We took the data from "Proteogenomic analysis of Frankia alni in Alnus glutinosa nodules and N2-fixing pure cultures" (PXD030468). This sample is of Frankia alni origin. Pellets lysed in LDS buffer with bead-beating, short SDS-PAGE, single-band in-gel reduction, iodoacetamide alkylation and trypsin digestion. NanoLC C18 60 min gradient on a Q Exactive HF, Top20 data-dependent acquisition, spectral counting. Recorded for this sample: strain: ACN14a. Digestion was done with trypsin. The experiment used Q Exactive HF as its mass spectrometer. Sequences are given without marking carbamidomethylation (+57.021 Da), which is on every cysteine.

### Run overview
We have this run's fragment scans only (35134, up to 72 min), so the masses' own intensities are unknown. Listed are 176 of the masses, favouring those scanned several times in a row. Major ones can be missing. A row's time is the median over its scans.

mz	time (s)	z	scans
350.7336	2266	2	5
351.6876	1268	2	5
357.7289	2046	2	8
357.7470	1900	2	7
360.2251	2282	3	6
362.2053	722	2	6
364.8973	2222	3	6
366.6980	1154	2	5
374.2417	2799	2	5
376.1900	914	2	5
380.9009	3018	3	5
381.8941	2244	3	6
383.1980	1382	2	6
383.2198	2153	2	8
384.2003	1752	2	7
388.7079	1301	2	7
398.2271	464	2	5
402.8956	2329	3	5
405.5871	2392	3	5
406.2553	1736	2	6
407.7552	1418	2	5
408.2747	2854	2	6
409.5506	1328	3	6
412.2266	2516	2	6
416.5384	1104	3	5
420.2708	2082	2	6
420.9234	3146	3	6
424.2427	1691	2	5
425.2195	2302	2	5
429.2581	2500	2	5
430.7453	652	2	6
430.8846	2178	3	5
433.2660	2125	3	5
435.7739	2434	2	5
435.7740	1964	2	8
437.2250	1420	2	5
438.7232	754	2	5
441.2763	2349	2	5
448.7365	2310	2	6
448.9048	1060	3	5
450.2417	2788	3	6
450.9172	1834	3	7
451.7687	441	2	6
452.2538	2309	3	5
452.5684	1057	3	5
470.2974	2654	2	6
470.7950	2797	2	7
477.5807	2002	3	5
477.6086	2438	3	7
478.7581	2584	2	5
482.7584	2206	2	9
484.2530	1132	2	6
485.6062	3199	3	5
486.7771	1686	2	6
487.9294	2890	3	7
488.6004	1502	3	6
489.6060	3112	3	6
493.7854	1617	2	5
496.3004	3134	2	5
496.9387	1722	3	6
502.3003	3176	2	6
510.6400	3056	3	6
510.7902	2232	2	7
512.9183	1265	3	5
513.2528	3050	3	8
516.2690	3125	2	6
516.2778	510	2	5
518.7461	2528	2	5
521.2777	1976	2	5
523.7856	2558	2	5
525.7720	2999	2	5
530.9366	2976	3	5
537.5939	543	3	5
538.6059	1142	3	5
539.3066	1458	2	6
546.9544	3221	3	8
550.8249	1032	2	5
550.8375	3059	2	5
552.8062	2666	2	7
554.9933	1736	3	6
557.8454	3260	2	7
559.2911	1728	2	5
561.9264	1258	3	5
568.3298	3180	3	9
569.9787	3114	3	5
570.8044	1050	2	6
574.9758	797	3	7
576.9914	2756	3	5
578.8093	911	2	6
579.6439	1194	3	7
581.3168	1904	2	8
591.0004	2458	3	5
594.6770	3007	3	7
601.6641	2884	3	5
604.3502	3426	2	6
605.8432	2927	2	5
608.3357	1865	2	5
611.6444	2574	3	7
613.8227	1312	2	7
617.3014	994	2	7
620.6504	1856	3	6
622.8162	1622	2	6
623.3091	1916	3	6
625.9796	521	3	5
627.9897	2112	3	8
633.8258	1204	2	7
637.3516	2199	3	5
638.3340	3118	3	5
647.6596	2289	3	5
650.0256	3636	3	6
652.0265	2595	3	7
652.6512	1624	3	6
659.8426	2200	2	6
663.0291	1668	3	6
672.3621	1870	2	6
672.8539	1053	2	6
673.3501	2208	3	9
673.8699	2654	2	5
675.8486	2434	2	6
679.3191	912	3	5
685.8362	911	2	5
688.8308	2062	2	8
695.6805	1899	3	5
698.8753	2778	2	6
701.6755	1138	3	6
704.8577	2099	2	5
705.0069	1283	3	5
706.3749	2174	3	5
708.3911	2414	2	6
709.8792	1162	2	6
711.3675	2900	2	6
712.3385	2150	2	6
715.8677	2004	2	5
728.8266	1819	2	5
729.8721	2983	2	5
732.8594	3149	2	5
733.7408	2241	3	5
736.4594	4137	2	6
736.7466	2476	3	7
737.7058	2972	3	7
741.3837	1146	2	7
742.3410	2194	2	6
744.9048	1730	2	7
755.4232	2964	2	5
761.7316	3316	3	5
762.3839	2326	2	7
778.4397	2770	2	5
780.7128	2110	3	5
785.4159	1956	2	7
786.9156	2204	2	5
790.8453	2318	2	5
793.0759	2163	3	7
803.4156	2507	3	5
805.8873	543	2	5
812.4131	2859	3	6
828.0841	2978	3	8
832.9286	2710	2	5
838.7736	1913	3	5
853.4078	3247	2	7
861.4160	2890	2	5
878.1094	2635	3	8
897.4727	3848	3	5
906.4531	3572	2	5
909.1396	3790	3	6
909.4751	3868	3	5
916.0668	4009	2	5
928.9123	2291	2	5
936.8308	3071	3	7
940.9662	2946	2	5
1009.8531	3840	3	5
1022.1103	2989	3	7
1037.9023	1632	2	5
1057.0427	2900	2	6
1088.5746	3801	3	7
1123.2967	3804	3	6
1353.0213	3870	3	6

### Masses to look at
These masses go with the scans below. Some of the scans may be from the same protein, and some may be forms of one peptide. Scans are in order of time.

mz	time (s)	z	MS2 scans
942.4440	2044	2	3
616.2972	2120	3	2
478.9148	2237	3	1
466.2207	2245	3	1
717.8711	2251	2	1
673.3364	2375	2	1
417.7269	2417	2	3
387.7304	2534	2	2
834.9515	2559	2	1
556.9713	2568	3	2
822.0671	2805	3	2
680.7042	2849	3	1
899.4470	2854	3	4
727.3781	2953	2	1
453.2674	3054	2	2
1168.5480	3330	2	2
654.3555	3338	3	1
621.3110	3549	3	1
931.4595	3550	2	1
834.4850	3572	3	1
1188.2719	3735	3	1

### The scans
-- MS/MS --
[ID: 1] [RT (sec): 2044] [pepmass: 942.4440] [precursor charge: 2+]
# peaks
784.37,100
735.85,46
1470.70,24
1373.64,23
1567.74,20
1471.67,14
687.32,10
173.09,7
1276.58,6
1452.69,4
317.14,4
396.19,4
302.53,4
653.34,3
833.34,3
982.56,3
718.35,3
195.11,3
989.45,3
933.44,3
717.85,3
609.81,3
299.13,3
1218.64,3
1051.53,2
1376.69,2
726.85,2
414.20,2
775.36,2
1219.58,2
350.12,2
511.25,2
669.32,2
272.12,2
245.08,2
Sequence: ATGSPPPGMVRPEVSASED (0.99)
Peak assignments:
350.12	y_3
833.34	y_8
989.45	y_9
1219.58	y_11
1276.58	y_12
1373.64	y_13
687.32	y_13++
1470.70	y_14
735.85	y_14++
1567.74	y_15
784.37	y_15++
173.09	b_2
317.14	b_4
414.20	b_5
511.25	b_6
1051.53	b_11
1376.69	b_14
245.08	y_2-H2O
1452.69	y_14-H2O
726.85	y_14-H2O++
775.36	y_15-H2O++
299.13	b_4-H2O
396.19	b_5-H2O
933.44	precursor-H2O++
195.11	int(PP)

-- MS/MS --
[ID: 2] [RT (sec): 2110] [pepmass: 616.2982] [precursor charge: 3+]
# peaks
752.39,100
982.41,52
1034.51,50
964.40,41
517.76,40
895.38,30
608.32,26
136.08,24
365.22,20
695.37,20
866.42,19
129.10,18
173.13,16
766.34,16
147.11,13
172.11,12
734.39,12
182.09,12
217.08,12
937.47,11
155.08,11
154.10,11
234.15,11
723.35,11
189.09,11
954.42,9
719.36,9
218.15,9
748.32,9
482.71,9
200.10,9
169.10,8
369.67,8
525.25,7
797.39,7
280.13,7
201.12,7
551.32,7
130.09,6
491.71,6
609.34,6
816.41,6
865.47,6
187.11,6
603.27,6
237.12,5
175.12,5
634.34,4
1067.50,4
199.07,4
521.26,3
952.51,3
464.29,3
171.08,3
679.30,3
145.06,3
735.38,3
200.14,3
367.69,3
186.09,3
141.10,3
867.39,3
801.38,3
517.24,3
Sequence: SEERTYESIGSGSVFAK (0.99)
Peak assignments:
147.11	y_1
218.15	y_2
365.22	y_3
464.29	y_4
551.32	y_5
695.37	y_7
752.39	y_8
865.47	y_9
952.51	y_10
217.08	b_2
603.27	b_5
766.34	b_6
895.38	b_7
982.41	b_8
491.71	b_8++
129.10	y_1-H2O
130.09	y_1-NH3
200.14	y_2-H2O
201.12	y_2-NH3
734.39	y_8-H2O
367.69	y_8-H2O++
199.07	b_2-H2O
748.32	b_6-H2O
964.40	b_8-H2O
482.71	b_8-H2O++
189.09	a_2
867.39	a_7
954.42	a_8
145.06	int(GS)
169.10	int(SV-H2O)
187.11	int(SV)
136.08	imm. Y

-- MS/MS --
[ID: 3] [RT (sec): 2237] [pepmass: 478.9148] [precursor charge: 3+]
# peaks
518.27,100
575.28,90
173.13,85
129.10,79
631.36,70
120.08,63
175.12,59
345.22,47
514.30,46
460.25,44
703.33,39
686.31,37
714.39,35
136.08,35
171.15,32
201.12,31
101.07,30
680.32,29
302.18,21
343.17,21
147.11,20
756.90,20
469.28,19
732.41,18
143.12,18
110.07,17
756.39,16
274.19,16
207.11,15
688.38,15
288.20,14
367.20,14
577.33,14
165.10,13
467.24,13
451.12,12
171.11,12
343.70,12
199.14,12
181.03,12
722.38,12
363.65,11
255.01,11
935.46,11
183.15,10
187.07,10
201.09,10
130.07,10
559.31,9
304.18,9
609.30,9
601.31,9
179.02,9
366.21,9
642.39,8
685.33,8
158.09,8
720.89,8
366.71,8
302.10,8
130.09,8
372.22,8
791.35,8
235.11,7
Sequence: FRVDLTQDDAVR (0.99)
Peak assignments:
175.12	y_1
274.19	y_2
345.22	y_3
460.25	y_4
575.28	y_5
703.33	y_6
304.18	b_2
518.27	b_4
631.36	b_5
732.41	b_6
366.71	b_6++
158.09	y_1-NH3
685.33	y_6-H2O
686.31	y_6-NH3
343.17	y_6-H2O++
714.39	b_6-H2O
143.12	int(AV-CO)
171.11	int(AV)
187.07	int(DA)
302.10	int(DDA)
101.07	imm. Q
120.08	imm. F

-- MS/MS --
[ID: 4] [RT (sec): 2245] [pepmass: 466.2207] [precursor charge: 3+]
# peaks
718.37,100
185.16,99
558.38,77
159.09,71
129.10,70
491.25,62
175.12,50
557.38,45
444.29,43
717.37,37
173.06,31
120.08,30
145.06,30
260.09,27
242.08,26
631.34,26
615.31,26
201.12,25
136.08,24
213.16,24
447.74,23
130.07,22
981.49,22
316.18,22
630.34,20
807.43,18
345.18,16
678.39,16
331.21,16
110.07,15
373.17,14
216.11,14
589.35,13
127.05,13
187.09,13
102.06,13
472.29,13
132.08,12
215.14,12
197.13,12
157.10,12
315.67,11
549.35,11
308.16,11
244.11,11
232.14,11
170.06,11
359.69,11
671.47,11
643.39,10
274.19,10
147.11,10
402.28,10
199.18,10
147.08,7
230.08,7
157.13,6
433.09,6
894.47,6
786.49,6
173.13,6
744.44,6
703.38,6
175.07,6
Sequence: DGGWSSEEFKVR (0.99)
Peak assignments:
175.12	y_1
274.19	y_2
402.28	y_3
549.35	y_4
678.39	y_5
807.43	y_6
894.47	y_7
447.74	y_7++
981.49	y_8
491.25	y_8++
173.06	b_2
230.08	b_3
145.06	a_2
102.06	imm. E
120.08	imm. F
159.09	imm. W
Likely co-fragmented peptide: GSDIIIVGR [z=2] - y_2 232.14, b_3 260.09, y_3 331.21, b_4 373.17, y_4 444.29, y_5 557.38

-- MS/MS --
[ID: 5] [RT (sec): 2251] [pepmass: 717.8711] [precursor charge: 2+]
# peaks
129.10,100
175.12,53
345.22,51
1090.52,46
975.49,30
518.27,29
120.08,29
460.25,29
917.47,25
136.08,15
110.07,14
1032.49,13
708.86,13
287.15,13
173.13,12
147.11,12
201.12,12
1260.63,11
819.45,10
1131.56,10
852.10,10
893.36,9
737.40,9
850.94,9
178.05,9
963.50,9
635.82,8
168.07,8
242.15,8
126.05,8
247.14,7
The same neutral mass as scan 3, in a different charge state and at about the same time. Recurring here: scan 3's b_4, y_1, y_3 and y_4.
Sequence: FRVDLTQDDAVR (0.99)
Peak assignments:
175.12	y_1
345.22	y_3
460.25	y_4
917.47	y_8
1032.49	y_9
1131.56	y_10
518.27	b_4
975.49	b_8
1090.52	b_9
1260.63	b_11
635.82	y_11-NH3++
287.15	b_2-NH3
708.86	precursor-H2O++
120.08	imm. F

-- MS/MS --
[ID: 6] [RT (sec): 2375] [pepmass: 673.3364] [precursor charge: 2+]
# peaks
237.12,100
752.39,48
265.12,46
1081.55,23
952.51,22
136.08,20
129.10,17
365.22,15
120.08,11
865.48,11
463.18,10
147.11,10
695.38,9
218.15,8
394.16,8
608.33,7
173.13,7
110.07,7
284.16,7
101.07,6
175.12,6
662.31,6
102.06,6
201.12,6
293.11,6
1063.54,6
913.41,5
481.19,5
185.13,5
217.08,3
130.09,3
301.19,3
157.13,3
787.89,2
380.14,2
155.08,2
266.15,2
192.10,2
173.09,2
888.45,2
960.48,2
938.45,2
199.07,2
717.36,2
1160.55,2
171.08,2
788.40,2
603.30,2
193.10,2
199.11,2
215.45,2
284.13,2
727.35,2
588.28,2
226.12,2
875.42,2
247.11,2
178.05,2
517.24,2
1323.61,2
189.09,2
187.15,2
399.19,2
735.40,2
Compared with scan 2, this peptide measures about 501.21 Da lighter. Recurring here: scan 2's y_1, y_2, y_3, y_7, y_8, y_9 and y_10. Shifted by that mass: that scan's b_6 to 265.12 (b_2 here), b_7 to 394.16 (b_3 here), b_8 to 481.19 (b_4 here).
Sequence: TYESIGSGSVFAK (0.99)
Peak assignments:
147.11	y_1
218.15	y_2
365.22	y_3
608.33	y_6
695.38	y_7
752.39	y_8
865.48	y_9
952.51	y_10
1081.55	y_11
265.12	b_2
394.16	b_3
481.19	b_4
129.10	y_1-H2O
130.09	y_1-NH3
201.12	y_2-NH3
1063.54	y_11-H2O
247.11	b_2-H2O
463.18	b_4-H2O
237.12	a_2
189.09	int(ES-CO)
199.07	int(ES-H2O)
217.08	int(ES)
293.11	int(YE)
380.14	int(YES)
102.06	imm. E
120.08	imm. F
136.08	imm. Y

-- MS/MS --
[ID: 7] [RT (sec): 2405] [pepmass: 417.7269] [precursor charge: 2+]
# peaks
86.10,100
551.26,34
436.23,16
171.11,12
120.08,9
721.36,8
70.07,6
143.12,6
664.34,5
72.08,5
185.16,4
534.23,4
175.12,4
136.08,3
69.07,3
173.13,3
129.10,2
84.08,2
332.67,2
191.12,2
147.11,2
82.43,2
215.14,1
Sequence: no peptide assigned

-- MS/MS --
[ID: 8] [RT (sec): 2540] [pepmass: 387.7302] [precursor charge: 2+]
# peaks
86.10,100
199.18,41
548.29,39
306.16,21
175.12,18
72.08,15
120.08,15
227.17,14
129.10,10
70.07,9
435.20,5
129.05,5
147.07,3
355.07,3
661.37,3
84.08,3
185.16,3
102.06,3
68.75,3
Sequence: none found

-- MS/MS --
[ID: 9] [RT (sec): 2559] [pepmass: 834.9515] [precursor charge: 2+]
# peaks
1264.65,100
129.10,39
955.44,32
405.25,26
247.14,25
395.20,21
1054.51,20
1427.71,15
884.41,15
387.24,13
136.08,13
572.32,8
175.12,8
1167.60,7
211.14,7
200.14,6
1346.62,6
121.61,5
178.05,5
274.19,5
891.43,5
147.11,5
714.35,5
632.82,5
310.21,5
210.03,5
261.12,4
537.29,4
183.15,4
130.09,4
Sequence: KLYPIVASVTSDGYR (0.99)
Peak assignments:
175.12	y_1
395.20	y_3
884.41	y_8
955.44	y_9
1054.51	y_10
1167.60	y_11
1264.65	y_12
632.82	y_12++
1427.71	y_13
714.35	y_13++
405.25	b_3
387.24	b_3-H2O
183.15	int(PI-CO)
211.14	int(PI)
261.12	int(YP)
310.21	int(PIV)
136.08	imm. Y

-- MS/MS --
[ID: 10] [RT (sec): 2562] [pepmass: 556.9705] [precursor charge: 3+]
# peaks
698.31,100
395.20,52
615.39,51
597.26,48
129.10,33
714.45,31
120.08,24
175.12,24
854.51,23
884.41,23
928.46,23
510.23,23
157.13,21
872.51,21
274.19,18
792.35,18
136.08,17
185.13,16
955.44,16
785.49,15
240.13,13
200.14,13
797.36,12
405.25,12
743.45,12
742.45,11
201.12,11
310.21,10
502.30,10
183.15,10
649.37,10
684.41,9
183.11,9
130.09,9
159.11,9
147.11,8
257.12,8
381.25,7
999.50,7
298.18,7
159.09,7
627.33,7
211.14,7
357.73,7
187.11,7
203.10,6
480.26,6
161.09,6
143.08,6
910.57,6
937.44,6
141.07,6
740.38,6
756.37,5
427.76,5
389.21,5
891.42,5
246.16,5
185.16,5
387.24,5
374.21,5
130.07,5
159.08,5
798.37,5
The same neutral mass as scan 9, at another charge and at about the same time. Recurring here: scan 9's b_3, y_1, y_3, y_8 and y_9.
Sequence: KLYPIVASVTSDGYR (0.99)
Peak assignments:
175.12	y_1
395.20	y_3
510.23	y_4
597.26	y_5
698.31	y_6
884.41	y_8
955.44	y_9
405.25	b_3
502.30	b_4
615.39	b_5
714.45	b_6
357.73	b_6++
785.49	b_7
937.44	y_9-H2O
387.24	b_3-H2O
854.51	b_8-H2O
427.76	b_8-H2O++
141.07	int(AS-H2O)
159.08	int(AS)
159.11	int(SV-CO)
183.11	int(VT-H2O)
183.15	int(PI-CO)
187.11	int(SV)
201.12	int(VT)
211.14	int(PI)
310.21	int(PIV)
374.21	int(LYP)
381.25	int(PIVA)
136.08	imm. Y

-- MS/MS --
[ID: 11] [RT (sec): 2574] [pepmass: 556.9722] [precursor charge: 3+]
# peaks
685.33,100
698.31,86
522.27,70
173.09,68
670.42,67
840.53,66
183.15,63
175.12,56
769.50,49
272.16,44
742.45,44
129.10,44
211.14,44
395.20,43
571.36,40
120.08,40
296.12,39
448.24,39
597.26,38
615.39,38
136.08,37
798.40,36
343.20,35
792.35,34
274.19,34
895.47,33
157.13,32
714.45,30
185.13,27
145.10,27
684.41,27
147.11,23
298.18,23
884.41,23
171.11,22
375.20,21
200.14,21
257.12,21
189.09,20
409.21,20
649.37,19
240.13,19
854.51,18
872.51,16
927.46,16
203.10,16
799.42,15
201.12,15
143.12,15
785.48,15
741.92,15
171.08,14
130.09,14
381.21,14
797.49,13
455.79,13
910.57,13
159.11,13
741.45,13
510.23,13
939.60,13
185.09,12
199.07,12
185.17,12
Same precursor as scan 10 and at about the same time. The peaks in common include scan 10's b_6, b_7, y_1, y_3, y_4, y_5, y_6 and y_8.
Sequence: KLYPIVASVTSDGYR (0.99)
Peak assignments:
175.12	y_1
395.20	y_3
510.23	y_4
597.26	y_5
698.31	y_6
884.41	y_8
615.39	b_5
714.45	b_6
785.48	b_7
854.51	b_8-H2O
136.08	imm. Y

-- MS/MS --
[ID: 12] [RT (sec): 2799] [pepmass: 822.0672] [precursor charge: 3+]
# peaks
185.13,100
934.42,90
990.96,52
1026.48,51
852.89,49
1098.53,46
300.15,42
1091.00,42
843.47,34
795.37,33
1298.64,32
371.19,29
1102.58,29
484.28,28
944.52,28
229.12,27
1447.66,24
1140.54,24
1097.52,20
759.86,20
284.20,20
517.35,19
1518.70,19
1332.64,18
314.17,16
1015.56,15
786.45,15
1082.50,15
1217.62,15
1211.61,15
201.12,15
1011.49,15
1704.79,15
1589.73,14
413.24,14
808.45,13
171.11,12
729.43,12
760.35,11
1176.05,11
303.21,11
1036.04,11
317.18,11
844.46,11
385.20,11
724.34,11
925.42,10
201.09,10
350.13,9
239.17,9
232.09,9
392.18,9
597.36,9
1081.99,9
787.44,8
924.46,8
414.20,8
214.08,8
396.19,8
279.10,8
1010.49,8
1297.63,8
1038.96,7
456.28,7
Sequence: IAVEALYDAADDDSATGGPDTIRK (0.99)
Peak assignments:
303.21	y_2
517.35	y_4
729.43	y_6
786.45	y_7
843.47	y_8
944.52	y_9
1015.56	y_10
1102.58	y_11
1217.62	y_12
1332.64	y_13
1447.66	y_14
724.34	y_14++
1518.70	y_15
759.86	y_15++
1589.73	y_16
795.37	y_16++
852.89	y_17++
934.42	y_18++
990.96	y_19++
1026.48	y_20++
1091.00	y_21++
1140.54	y_22++
1176.05	y_23++
185.13	b_2
284.20	b_3
413.24	b_4
484.28	b_5
597.36	b_6
925.42	y_18-H2O++
1081.99	y_21-H2O++
1082.50	y_21-NH3++
456.28	a_5
171.11	int(AV)
201.09	int(EA)
201.12	int(VE-CO)
229.12	int(VE)
279.10	int(YD)
300.15	int(AVE)
314.17	int(EAL)
350.13	int(YDA)
371.19	int(AVEA)
392.18	int(LYD)

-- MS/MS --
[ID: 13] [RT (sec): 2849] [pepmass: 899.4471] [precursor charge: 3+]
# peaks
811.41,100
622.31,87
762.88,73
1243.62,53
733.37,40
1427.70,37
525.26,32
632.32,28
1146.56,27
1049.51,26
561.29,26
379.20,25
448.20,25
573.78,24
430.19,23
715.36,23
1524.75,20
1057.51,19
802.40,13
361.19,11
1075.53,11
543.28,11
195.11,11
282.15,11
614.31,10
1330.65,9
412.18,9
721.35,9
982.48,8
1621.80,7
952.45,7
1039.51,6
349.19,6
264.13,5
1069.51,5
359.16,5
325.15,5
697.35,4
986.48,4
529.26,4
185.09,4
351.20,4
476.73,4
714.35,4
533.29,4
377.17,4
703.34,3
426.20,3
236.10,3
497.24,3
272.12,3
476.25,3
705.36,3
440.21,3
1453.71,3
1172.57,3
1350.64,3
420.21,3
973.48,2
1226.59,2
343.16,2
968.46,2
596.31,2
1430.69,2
Sequence: no peptide assigned

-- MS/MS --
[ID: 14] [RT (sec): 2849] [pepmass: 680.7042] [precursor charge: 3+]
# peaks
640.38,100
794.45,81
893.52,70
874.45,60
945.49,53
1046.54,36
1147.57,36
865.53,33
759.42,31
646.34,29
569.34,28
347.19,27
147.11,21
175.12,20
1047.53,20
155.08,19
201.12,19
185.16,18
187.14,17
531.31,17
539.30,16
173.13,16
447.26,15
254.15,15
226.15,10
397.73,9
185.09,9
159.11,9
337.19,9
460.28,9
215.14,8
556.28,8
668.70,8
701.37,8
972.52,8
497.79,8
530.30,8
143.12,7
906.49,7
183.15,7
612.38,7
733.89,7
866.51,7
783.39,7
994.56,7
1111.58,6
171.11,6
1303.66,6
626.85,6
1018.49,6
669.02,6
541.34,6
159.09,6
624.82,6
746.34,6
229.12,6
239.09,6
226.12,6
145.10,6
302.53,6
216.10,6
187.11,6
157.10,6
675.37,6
Sequence: LREAVAPGVTTADLDALAEK (0.99)
Peak assignments:
147.11	y_1
347.19	y_3
460.28	y_4
531.31	y_5
646.34	y_6
759.42	y_7
874.45	y_8
945.49	y_9
1046.54	y_10
1147.57	y_11
1303.66	y_13
569.34	b_5
640.38	b_6
794.45	b_8
397.73	b_8++
893.52	b_9
447.26	b_9++
994.56	b_10
497.79	b_10++
539.30	b_11-H2O++
541.34	a_5
612.38	a_6
143.12	int(AV-CO)
155.08	int(PG)
157.10	int(GV)
171.11	int(AV)
173.13	int(VT-CO)
201.12	int(VT)
226.12	int(APG)
229.12	int(DL)
254.15	int(PGV)

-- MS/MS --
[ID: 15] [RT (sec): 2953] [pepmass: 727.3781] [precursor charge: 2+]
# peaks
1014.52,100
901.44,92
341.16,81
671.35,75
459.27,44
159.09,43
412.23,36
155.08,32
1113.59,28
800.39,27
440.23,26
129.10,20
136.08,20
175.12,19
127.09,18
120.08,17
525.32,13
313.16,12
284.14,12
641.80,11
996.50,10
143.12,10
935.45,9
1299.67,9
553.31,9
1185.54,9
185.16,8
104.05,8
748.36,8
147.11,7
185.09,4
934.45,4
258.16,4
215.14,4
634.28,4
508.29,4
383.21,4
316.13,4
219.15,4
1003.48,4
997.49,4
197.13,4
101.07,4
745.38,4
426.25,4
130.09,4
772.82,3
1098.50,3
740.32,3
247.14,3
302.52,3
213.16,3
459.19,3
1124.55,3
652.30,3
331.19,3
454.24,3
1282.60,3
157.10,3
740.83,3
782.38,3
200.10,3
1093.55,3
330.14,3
Sequence: GPWVLTEPDGGVAR (0.99)
Peak assignments:
175.12	y_1
459.27	y_5
671.35	y_7
800.39	y_8
901.44	y_9
1014.52	y_10
1113.59	y_11
1299.67	y_12
155.08	b_2
341.16	b_3
440.23	b_4
553.31	b_5
782.38	y_8-H2O
996.50	y_10-H2O
997.49	y_10-NH3
127.09	a_2
313.16	a_3
412.23	a_4
525.32	a_5
129.10	int(GV-CO)
157.10	int(GV)
185.16	int(VL-CO)
197.13	int(LT-H2O)
213.16	int(VL)
215.14	int(LT)
284.14	int(PW)
383.21	int(PWV)
159.09	imm. W

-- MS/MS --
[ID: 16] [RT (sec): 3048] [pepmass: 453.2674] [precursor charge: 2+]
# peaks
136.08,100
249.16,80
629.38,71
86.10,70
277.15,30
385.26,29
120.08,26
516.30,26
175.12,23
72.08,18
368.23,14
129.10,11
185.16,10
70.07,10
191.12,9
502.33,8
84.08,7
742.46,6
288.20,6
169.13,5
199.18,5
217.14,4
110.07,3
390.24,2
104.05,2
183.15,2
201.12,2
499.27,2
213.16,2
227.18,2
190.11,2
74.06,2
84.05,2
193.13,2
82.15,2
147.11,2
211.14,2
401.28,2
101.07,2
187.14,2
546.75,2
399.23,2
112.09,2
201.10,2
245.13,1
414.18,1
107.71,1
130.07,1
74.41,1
Sequence: YLLMPIR (0.99)
Peak assignments:
175.12	y_1
288.20	y_2
385.26	y_3
516.30	y_4
629.38	y_5
742.46	y_6
277.15	b_2
390.24	b_3
368.23	y_3-NH3
499.27	y_4-NH3
249.16	a_2
183.15	int(PI-CO)
199.18	int(LL-CO)
211.14	int(PI)
217.14	int(LM-CO)
227.18	int(LL)
245.13	int(LM)
70.07	imm. P
86.10	imm. L/I
104.05	imm. M
112.09	imm. R-NH3
136.08	imm. Y

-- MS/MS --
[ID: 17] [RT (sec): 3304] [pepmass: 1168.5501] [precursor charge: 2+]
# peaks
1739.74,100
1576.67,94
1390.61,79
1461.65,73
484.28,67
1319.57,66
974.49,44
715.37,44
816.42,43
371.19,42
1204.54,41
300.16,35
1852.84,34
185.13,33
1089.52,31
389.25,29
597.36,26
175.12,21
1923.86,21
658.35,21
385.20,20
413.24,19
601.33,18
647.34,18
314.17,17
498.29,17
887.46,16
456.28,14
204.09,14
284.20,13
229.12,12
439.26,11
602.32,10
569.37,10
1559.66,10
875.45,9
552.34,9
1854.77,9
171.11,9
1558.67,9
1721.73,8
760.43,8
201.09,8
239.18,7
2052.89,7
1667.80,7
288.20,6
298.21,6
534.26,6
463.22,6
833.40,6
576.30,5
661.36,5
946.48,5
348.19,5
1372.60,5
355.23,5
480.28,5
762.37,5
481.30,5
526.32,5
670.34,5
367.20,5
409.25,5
Compared with scan 12, the neutral mass is about 128.09 Da lighter. Recurring here: that scan's b_2, b_3, b_4, b_5 and b_6. Shifted by that mass: that scan's y_2 to 175.12 (y_1 here), y_4 to 389.25 (y_3 here), y_6 to 601.33 (y_5 here), y_7 to 658.35 (y_6 here), y_8 to 715.37 (y_7 here).
Sequence: IAVEALYDAADDDSATGGPDTIR (0.99)
Peak assignments:
175.12	y_1
288.20	y_2
389.25	y_3
601.33	y_5
658.35	y_6
715.37	y_7
816.42	y_8
887.46	y_9
974.49	y_10
1089.52	y_11
1204.54	y_12
1319.57	y_13
1390.61	y_14
1461.65	y_15
1576.67	y_16
1739.74	y_17
1852.84	y_18
1923.86	y_19
2052.89	y_20
185.13	b_2
284.20	b_3
413.24	b_4
484.28	b_5
597.36	b_6
760.43	b_7
875.45	b_8
946.48	b_9
1372.60	y_14-H2O
1558.67	y_16-H2O
1559.66	y_16-NH3
1721.73	y_17-H2O
456.28	a_5
569.37	a_6
171.11	int(AV)
201.09	int(EA)
229.12	int(VE)
300.16	int(AVE)
314.17	int(EAL)
348.19	int(ALY)
371.19	int(AVEA)
463.22	int(ALYD)

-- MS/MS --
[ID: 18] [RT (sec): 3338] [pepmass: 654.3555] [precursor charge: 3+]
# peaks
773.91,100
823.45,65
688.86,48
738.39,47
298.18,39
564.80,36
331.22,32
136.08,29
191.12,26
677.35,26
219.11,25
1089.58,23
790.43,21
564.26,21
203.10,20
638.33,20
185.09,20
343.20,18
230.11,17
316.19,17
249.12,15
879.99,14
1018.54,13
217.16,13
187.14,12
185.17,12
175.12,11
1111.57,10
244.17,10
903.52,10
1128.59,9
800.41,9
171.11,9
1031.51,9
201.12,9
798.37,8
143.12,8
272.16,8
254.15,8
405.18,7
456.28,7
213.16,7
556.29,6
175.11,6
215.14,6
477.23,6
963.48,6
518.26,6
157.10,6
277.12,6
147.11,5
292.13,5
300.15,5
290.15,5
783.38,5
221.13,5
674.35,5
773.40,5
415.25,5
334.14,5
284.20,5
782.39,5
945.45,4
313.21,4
Sequence: TTIVAVTFPGGVIMAGDRR (0.99)
Peak assignments:
331.22	y_2
1128.59	y_11
564.80	y_11++
638.33	y_12++
688.86	y_13++
738.39	y_14++
773.91	y_15++
823.45	y_16++
879.99	y_17++
203.10	b_2
316.19	b_3
415.25	b_4
313.21	y_2-H2O
1111.57	y_11-NH3
185.09	b_2-H2O
298.18	b_3-H2O
175.11	a_2
143.12	int(VA-CO)
157.10	int(GV)
171.11	int(VA)
185.17	int(IV-CO)
187.14	int(TI-CO)
201.12	int(VT)
213.16	int(IV)
215.14	int(TI)
221.13	int(TF-CO)
249.12	int(TF)
254.15	int(AVT-H2O)
272.16	int(AVT)
284.20	int(IVA)

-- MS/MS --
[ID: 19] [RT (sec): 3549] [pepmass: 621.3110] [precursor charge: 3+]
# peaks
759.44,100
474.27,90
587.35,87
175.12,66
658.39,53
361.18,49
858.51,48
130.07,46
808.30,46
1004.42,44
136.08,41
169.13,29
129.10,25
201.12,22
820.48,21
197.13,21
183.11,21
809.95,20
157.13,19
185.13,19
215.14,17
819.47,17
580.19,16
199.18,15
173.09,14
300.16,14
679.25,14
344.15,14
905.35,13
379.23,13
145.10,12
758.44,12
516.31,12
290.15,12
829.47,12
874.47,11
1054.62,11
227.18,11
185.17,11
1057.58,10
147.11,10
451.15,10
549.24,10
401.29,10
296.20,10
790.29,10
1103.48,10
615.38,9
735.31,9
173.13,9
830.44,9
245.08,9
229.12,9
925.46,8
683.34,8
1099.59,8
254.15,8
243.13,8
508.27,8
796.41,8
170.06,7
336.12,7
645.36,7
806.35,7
Sequence: YGDDEVEPVVTAIIADR (0.99)
Peak assignments:
175.12	y_1
290.15	y_2
361.18	y_3
474.27	y_4
587.35	y_5
658.39	y_6
759.44	y_7
858.51	y_8
1054.62	y_10
336.12	b_3
451.15	b_4
580.19	b_5
679.25	b_6
808.30	b_7
905.35	b_8
1004.42	b_9
1103.48	b_10
790.29	b_7-H2O
145.10	int(TA-CO)
157.13	int(AI-CO)
169.13	int(PV-CO)
173.09	int(TA)
173.13	int(VT-CO)
183.11	int(VT-H2O)
185.13	int(AI)
197.13	int(PV)
199.18	int(II-CO)
201.12	int(VT)
227.18	int(II)
229.12	int(EV)
245.08	int(DE)
296.20	int(PVV)
300.16	int(IAD)
136.08	imm. Y

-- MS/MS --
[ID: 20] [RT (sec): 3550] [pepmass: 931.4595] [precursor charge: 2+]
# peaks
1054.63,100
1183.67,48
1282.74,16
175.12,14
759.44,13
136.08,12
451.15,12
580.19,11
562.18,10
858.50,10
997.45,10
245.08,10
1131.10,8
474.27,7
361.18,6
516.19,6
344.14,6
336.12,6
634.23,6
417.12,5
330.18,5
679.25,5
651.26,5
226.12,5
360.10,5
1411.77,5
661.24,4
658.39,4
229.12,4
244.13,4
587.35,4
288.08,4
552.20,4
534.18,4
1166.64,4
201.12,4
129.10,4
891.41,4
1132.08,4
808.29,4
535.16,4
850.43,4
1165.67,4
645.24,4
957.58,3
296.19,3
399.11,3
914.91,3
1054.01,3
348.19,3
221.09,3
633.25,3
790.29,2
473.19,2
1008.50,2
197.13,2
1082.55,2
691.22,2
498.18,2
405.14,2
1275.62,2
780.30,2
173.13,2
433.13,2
Same neutral mass as scan 19, in a different charge state and at about the same time. The peaks in common include scan 19's y_1, y_3, y_4, y_5, y_6, y_7, y_8 and y_10.
Sequence: YGDDEVEPVVTAIIADR (0.99)
Peak assignments:
175.12	y_1
361.18	y_3
474.27	y_4
587.35	y_5
658.39	y_6
759.44	y_7
858.50	y_8
957.58	y_9
1054.63	y_10
1183.67	y_11
1282.74	y_12
1411.77	y_13
221.09	b_2
336.12	b_3
451.15	b_4
580.19	b_5
679.25	b_6
1166.64	y_11-NH3
433.13	b_4-H2O
562.18	b_5-H2O
661.24	b_6-H2O
790.29	b_7-H2O
552.20	a_5
651.26	a_6
173.13	int(VT-CO)
197.13	int(PV)
201.12	int(VT)
229.12	int(EV)
245.08	int(DE)
288.08	int(GDD)
296.19	int(PVV)
344.14	int(DEV)
360.10	int(DDE)
417.12	int(GDDE)
473.19	int(DEVE)
136.08	imm. Y

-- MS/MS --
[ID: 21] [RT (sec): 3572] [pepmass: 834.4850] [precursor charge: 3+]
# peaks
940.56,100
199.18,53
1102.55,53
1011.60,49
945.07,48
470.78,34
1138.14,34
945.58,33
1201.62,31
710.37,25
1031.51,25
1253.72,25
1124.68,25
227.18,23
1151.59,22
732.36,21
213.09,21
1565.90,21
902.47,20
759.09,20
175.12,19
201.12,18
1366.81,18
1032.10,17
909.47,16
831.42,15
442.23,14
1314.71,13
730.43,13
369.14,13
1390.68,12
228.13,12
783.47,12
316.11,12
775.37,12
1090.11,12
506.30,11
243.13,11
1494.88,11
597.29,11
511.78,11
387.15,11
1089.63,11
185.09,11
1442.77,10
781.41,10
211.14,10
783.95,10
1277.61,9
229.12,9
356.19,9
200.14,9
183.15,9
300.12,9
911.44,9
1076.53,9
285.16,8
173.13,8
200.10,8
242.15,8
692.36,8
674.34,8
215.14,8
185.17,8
Sequence: LLPDSSPLIAQLEIAPLQEAVKR (0.99)
Peak assignments:
175.12	y_1
730.43	y_6
940.56	y_8
470.78	y_8++
1011.60	y_9
506.30	y_9++
1124.68	y_10
1253.72	y_11
1366.81	y_12
1494.88	y_13
1565.90	y_14
945.07	y_17++
1032.10	y_19++
1138.14	y_21++
759.09	y_21+++
227.18	b_2
710.37	b_7
692.36	b_7-H2O
199.18	a_2
183.15	int(LP-CO)
185.09	int(SP)
200.10	int(AQ)
211.14	int(LP)
213.09	int(PD)
215.14	int(LE-CO)
242.15	int(QL)
243.13	int(LE)
300.12	int(PDS)
387.15	int(PDSS)
442.23	int(AQLE)
597.29	int(PDSSPL)

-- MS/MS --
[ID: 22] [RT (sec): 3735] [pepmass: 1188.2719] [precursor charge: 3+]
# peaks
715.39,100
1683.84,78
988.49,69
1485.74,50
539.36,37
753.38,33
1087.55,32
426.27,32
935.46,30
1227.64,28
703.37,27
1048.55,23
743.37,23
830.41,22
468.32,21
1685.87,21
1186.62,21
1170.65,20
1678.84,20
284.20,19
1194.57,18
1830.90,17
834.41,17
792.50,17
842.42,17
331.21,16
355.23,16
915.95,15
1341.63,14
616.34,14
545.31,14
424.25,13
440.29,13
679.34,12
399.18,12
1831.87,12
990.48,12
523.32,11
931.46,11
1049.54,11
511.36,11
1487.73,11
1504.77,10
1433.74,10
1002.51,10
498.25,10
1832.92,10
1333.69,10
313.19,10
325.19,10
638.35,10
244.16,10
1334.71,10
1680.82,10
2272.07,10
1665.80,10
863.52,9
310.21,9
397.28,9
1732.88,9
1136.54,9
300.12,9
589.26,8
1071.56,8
Sequence: AVLLAAPGVAVVDDPSAGEFPTPSDVVGTDPTWVGR (0.90)
Peak assignments:
331.21	y_3
715.39	y_6
830.41	y_7
931.46	y_8
988.49	y_9
1087.55	y_10
1186.62	y_11
1485.74	y_14
743.37	y_14++
1683.84	y_16
842.42	y_16++
1830.90	y_17
915.95	y_17++
2272.07	y_22
1136.54	y_22++
284.20	b_3
397.28	b_4
468.32	b_5
539.36	b_6
792.50	b_9
863.52	b_10
1665.80	y_16-H2O
1341.63	y_26-H2O++
511.36	a_6
300.12	int(DPS)
325.19	int(APGV)
399.18	int(PSDV)
424.25	int(PGVAV)
523.32	int(PGVAVV)
589.26	int(PSAGEF)

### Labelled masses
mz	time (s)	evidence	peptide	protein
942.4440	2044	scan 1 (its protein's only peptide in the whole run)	ATGSPPPGMVRPEVSASED	DUF4235 domain-containing protein (Q0RP07) (rests on one peptide)
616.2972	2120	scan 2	SEERTYESIGSGSVFAK	prcB
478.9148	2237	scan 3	FRVDLTQDDAVR	prcB
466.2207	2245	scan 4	DGGWSSEEFKVR	asd
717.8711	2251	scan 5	FRVDLTQDDAVR	prcB
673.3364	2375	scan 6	TYESIGSGSVFAK	prcB
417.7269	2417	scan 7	unassigned	-
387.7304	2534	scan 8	unassigned	-
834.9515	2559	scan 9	KLYPIVASVTSDGYR	prcB
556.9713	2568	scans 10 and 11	KLYPIVASVTSDGYR	prcB
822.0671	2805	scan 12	IAVEALYDAADDDSATGGPDTIRK	prcB
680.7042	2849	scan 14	LREAVAPGVTTADLDALAEK	map
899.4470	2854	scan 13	unassigned	-
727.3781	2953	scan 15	GPWVLTEPDGGVAR	map
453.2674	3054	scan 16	YLLMPIR	dnaN
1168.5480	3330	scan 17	IAVEALYDAADDDSATGGPDTIR	prcB
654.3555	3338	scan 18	TTIVAVTFPGGVIMAGDRR	prcB
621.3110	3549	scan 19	YGDDEVEPVVTAIIADR	prcB
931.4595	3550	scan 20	YGDDEVEPVVTAIIADR	prcB
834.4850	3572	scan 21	LLPDSSPLIAQLEIAPLQEAVKR	dnaN
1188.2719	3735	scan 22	AVLLAAPGVAVVDDPSAGEFPTPSDVVGTDPTWVGR	asd

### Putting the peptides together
- Scans 2, 3, 5, 6, 9, 10, 11, 12, 17, 18, 19 and 20: 8 peptides of Proteasome subunit beta (prcB, Q0RLT7). These scans cover residues 53-71, 178-194, 201-250 and 252-268 of its 274 residues.
- Scans 4 and 22: 2 peptides of Aspartate-semialdehyde dehydrogenase (asd, Q0RT25). These scans cover residues 212-223 and 269-304 of its 352 residues.
- Scans 14 and 15: 2 peptides of Methionine aminopeptidase (map, Q0RRP9). These scans cover residues 32-51 and 249-262 of its 281 residues.
- Scans 16 and 21: 2 peptides of Beta sliding clamp (dnaN, Q0RUQ2). These scans cover residues 281-303 and 404-410 of its 413 residues.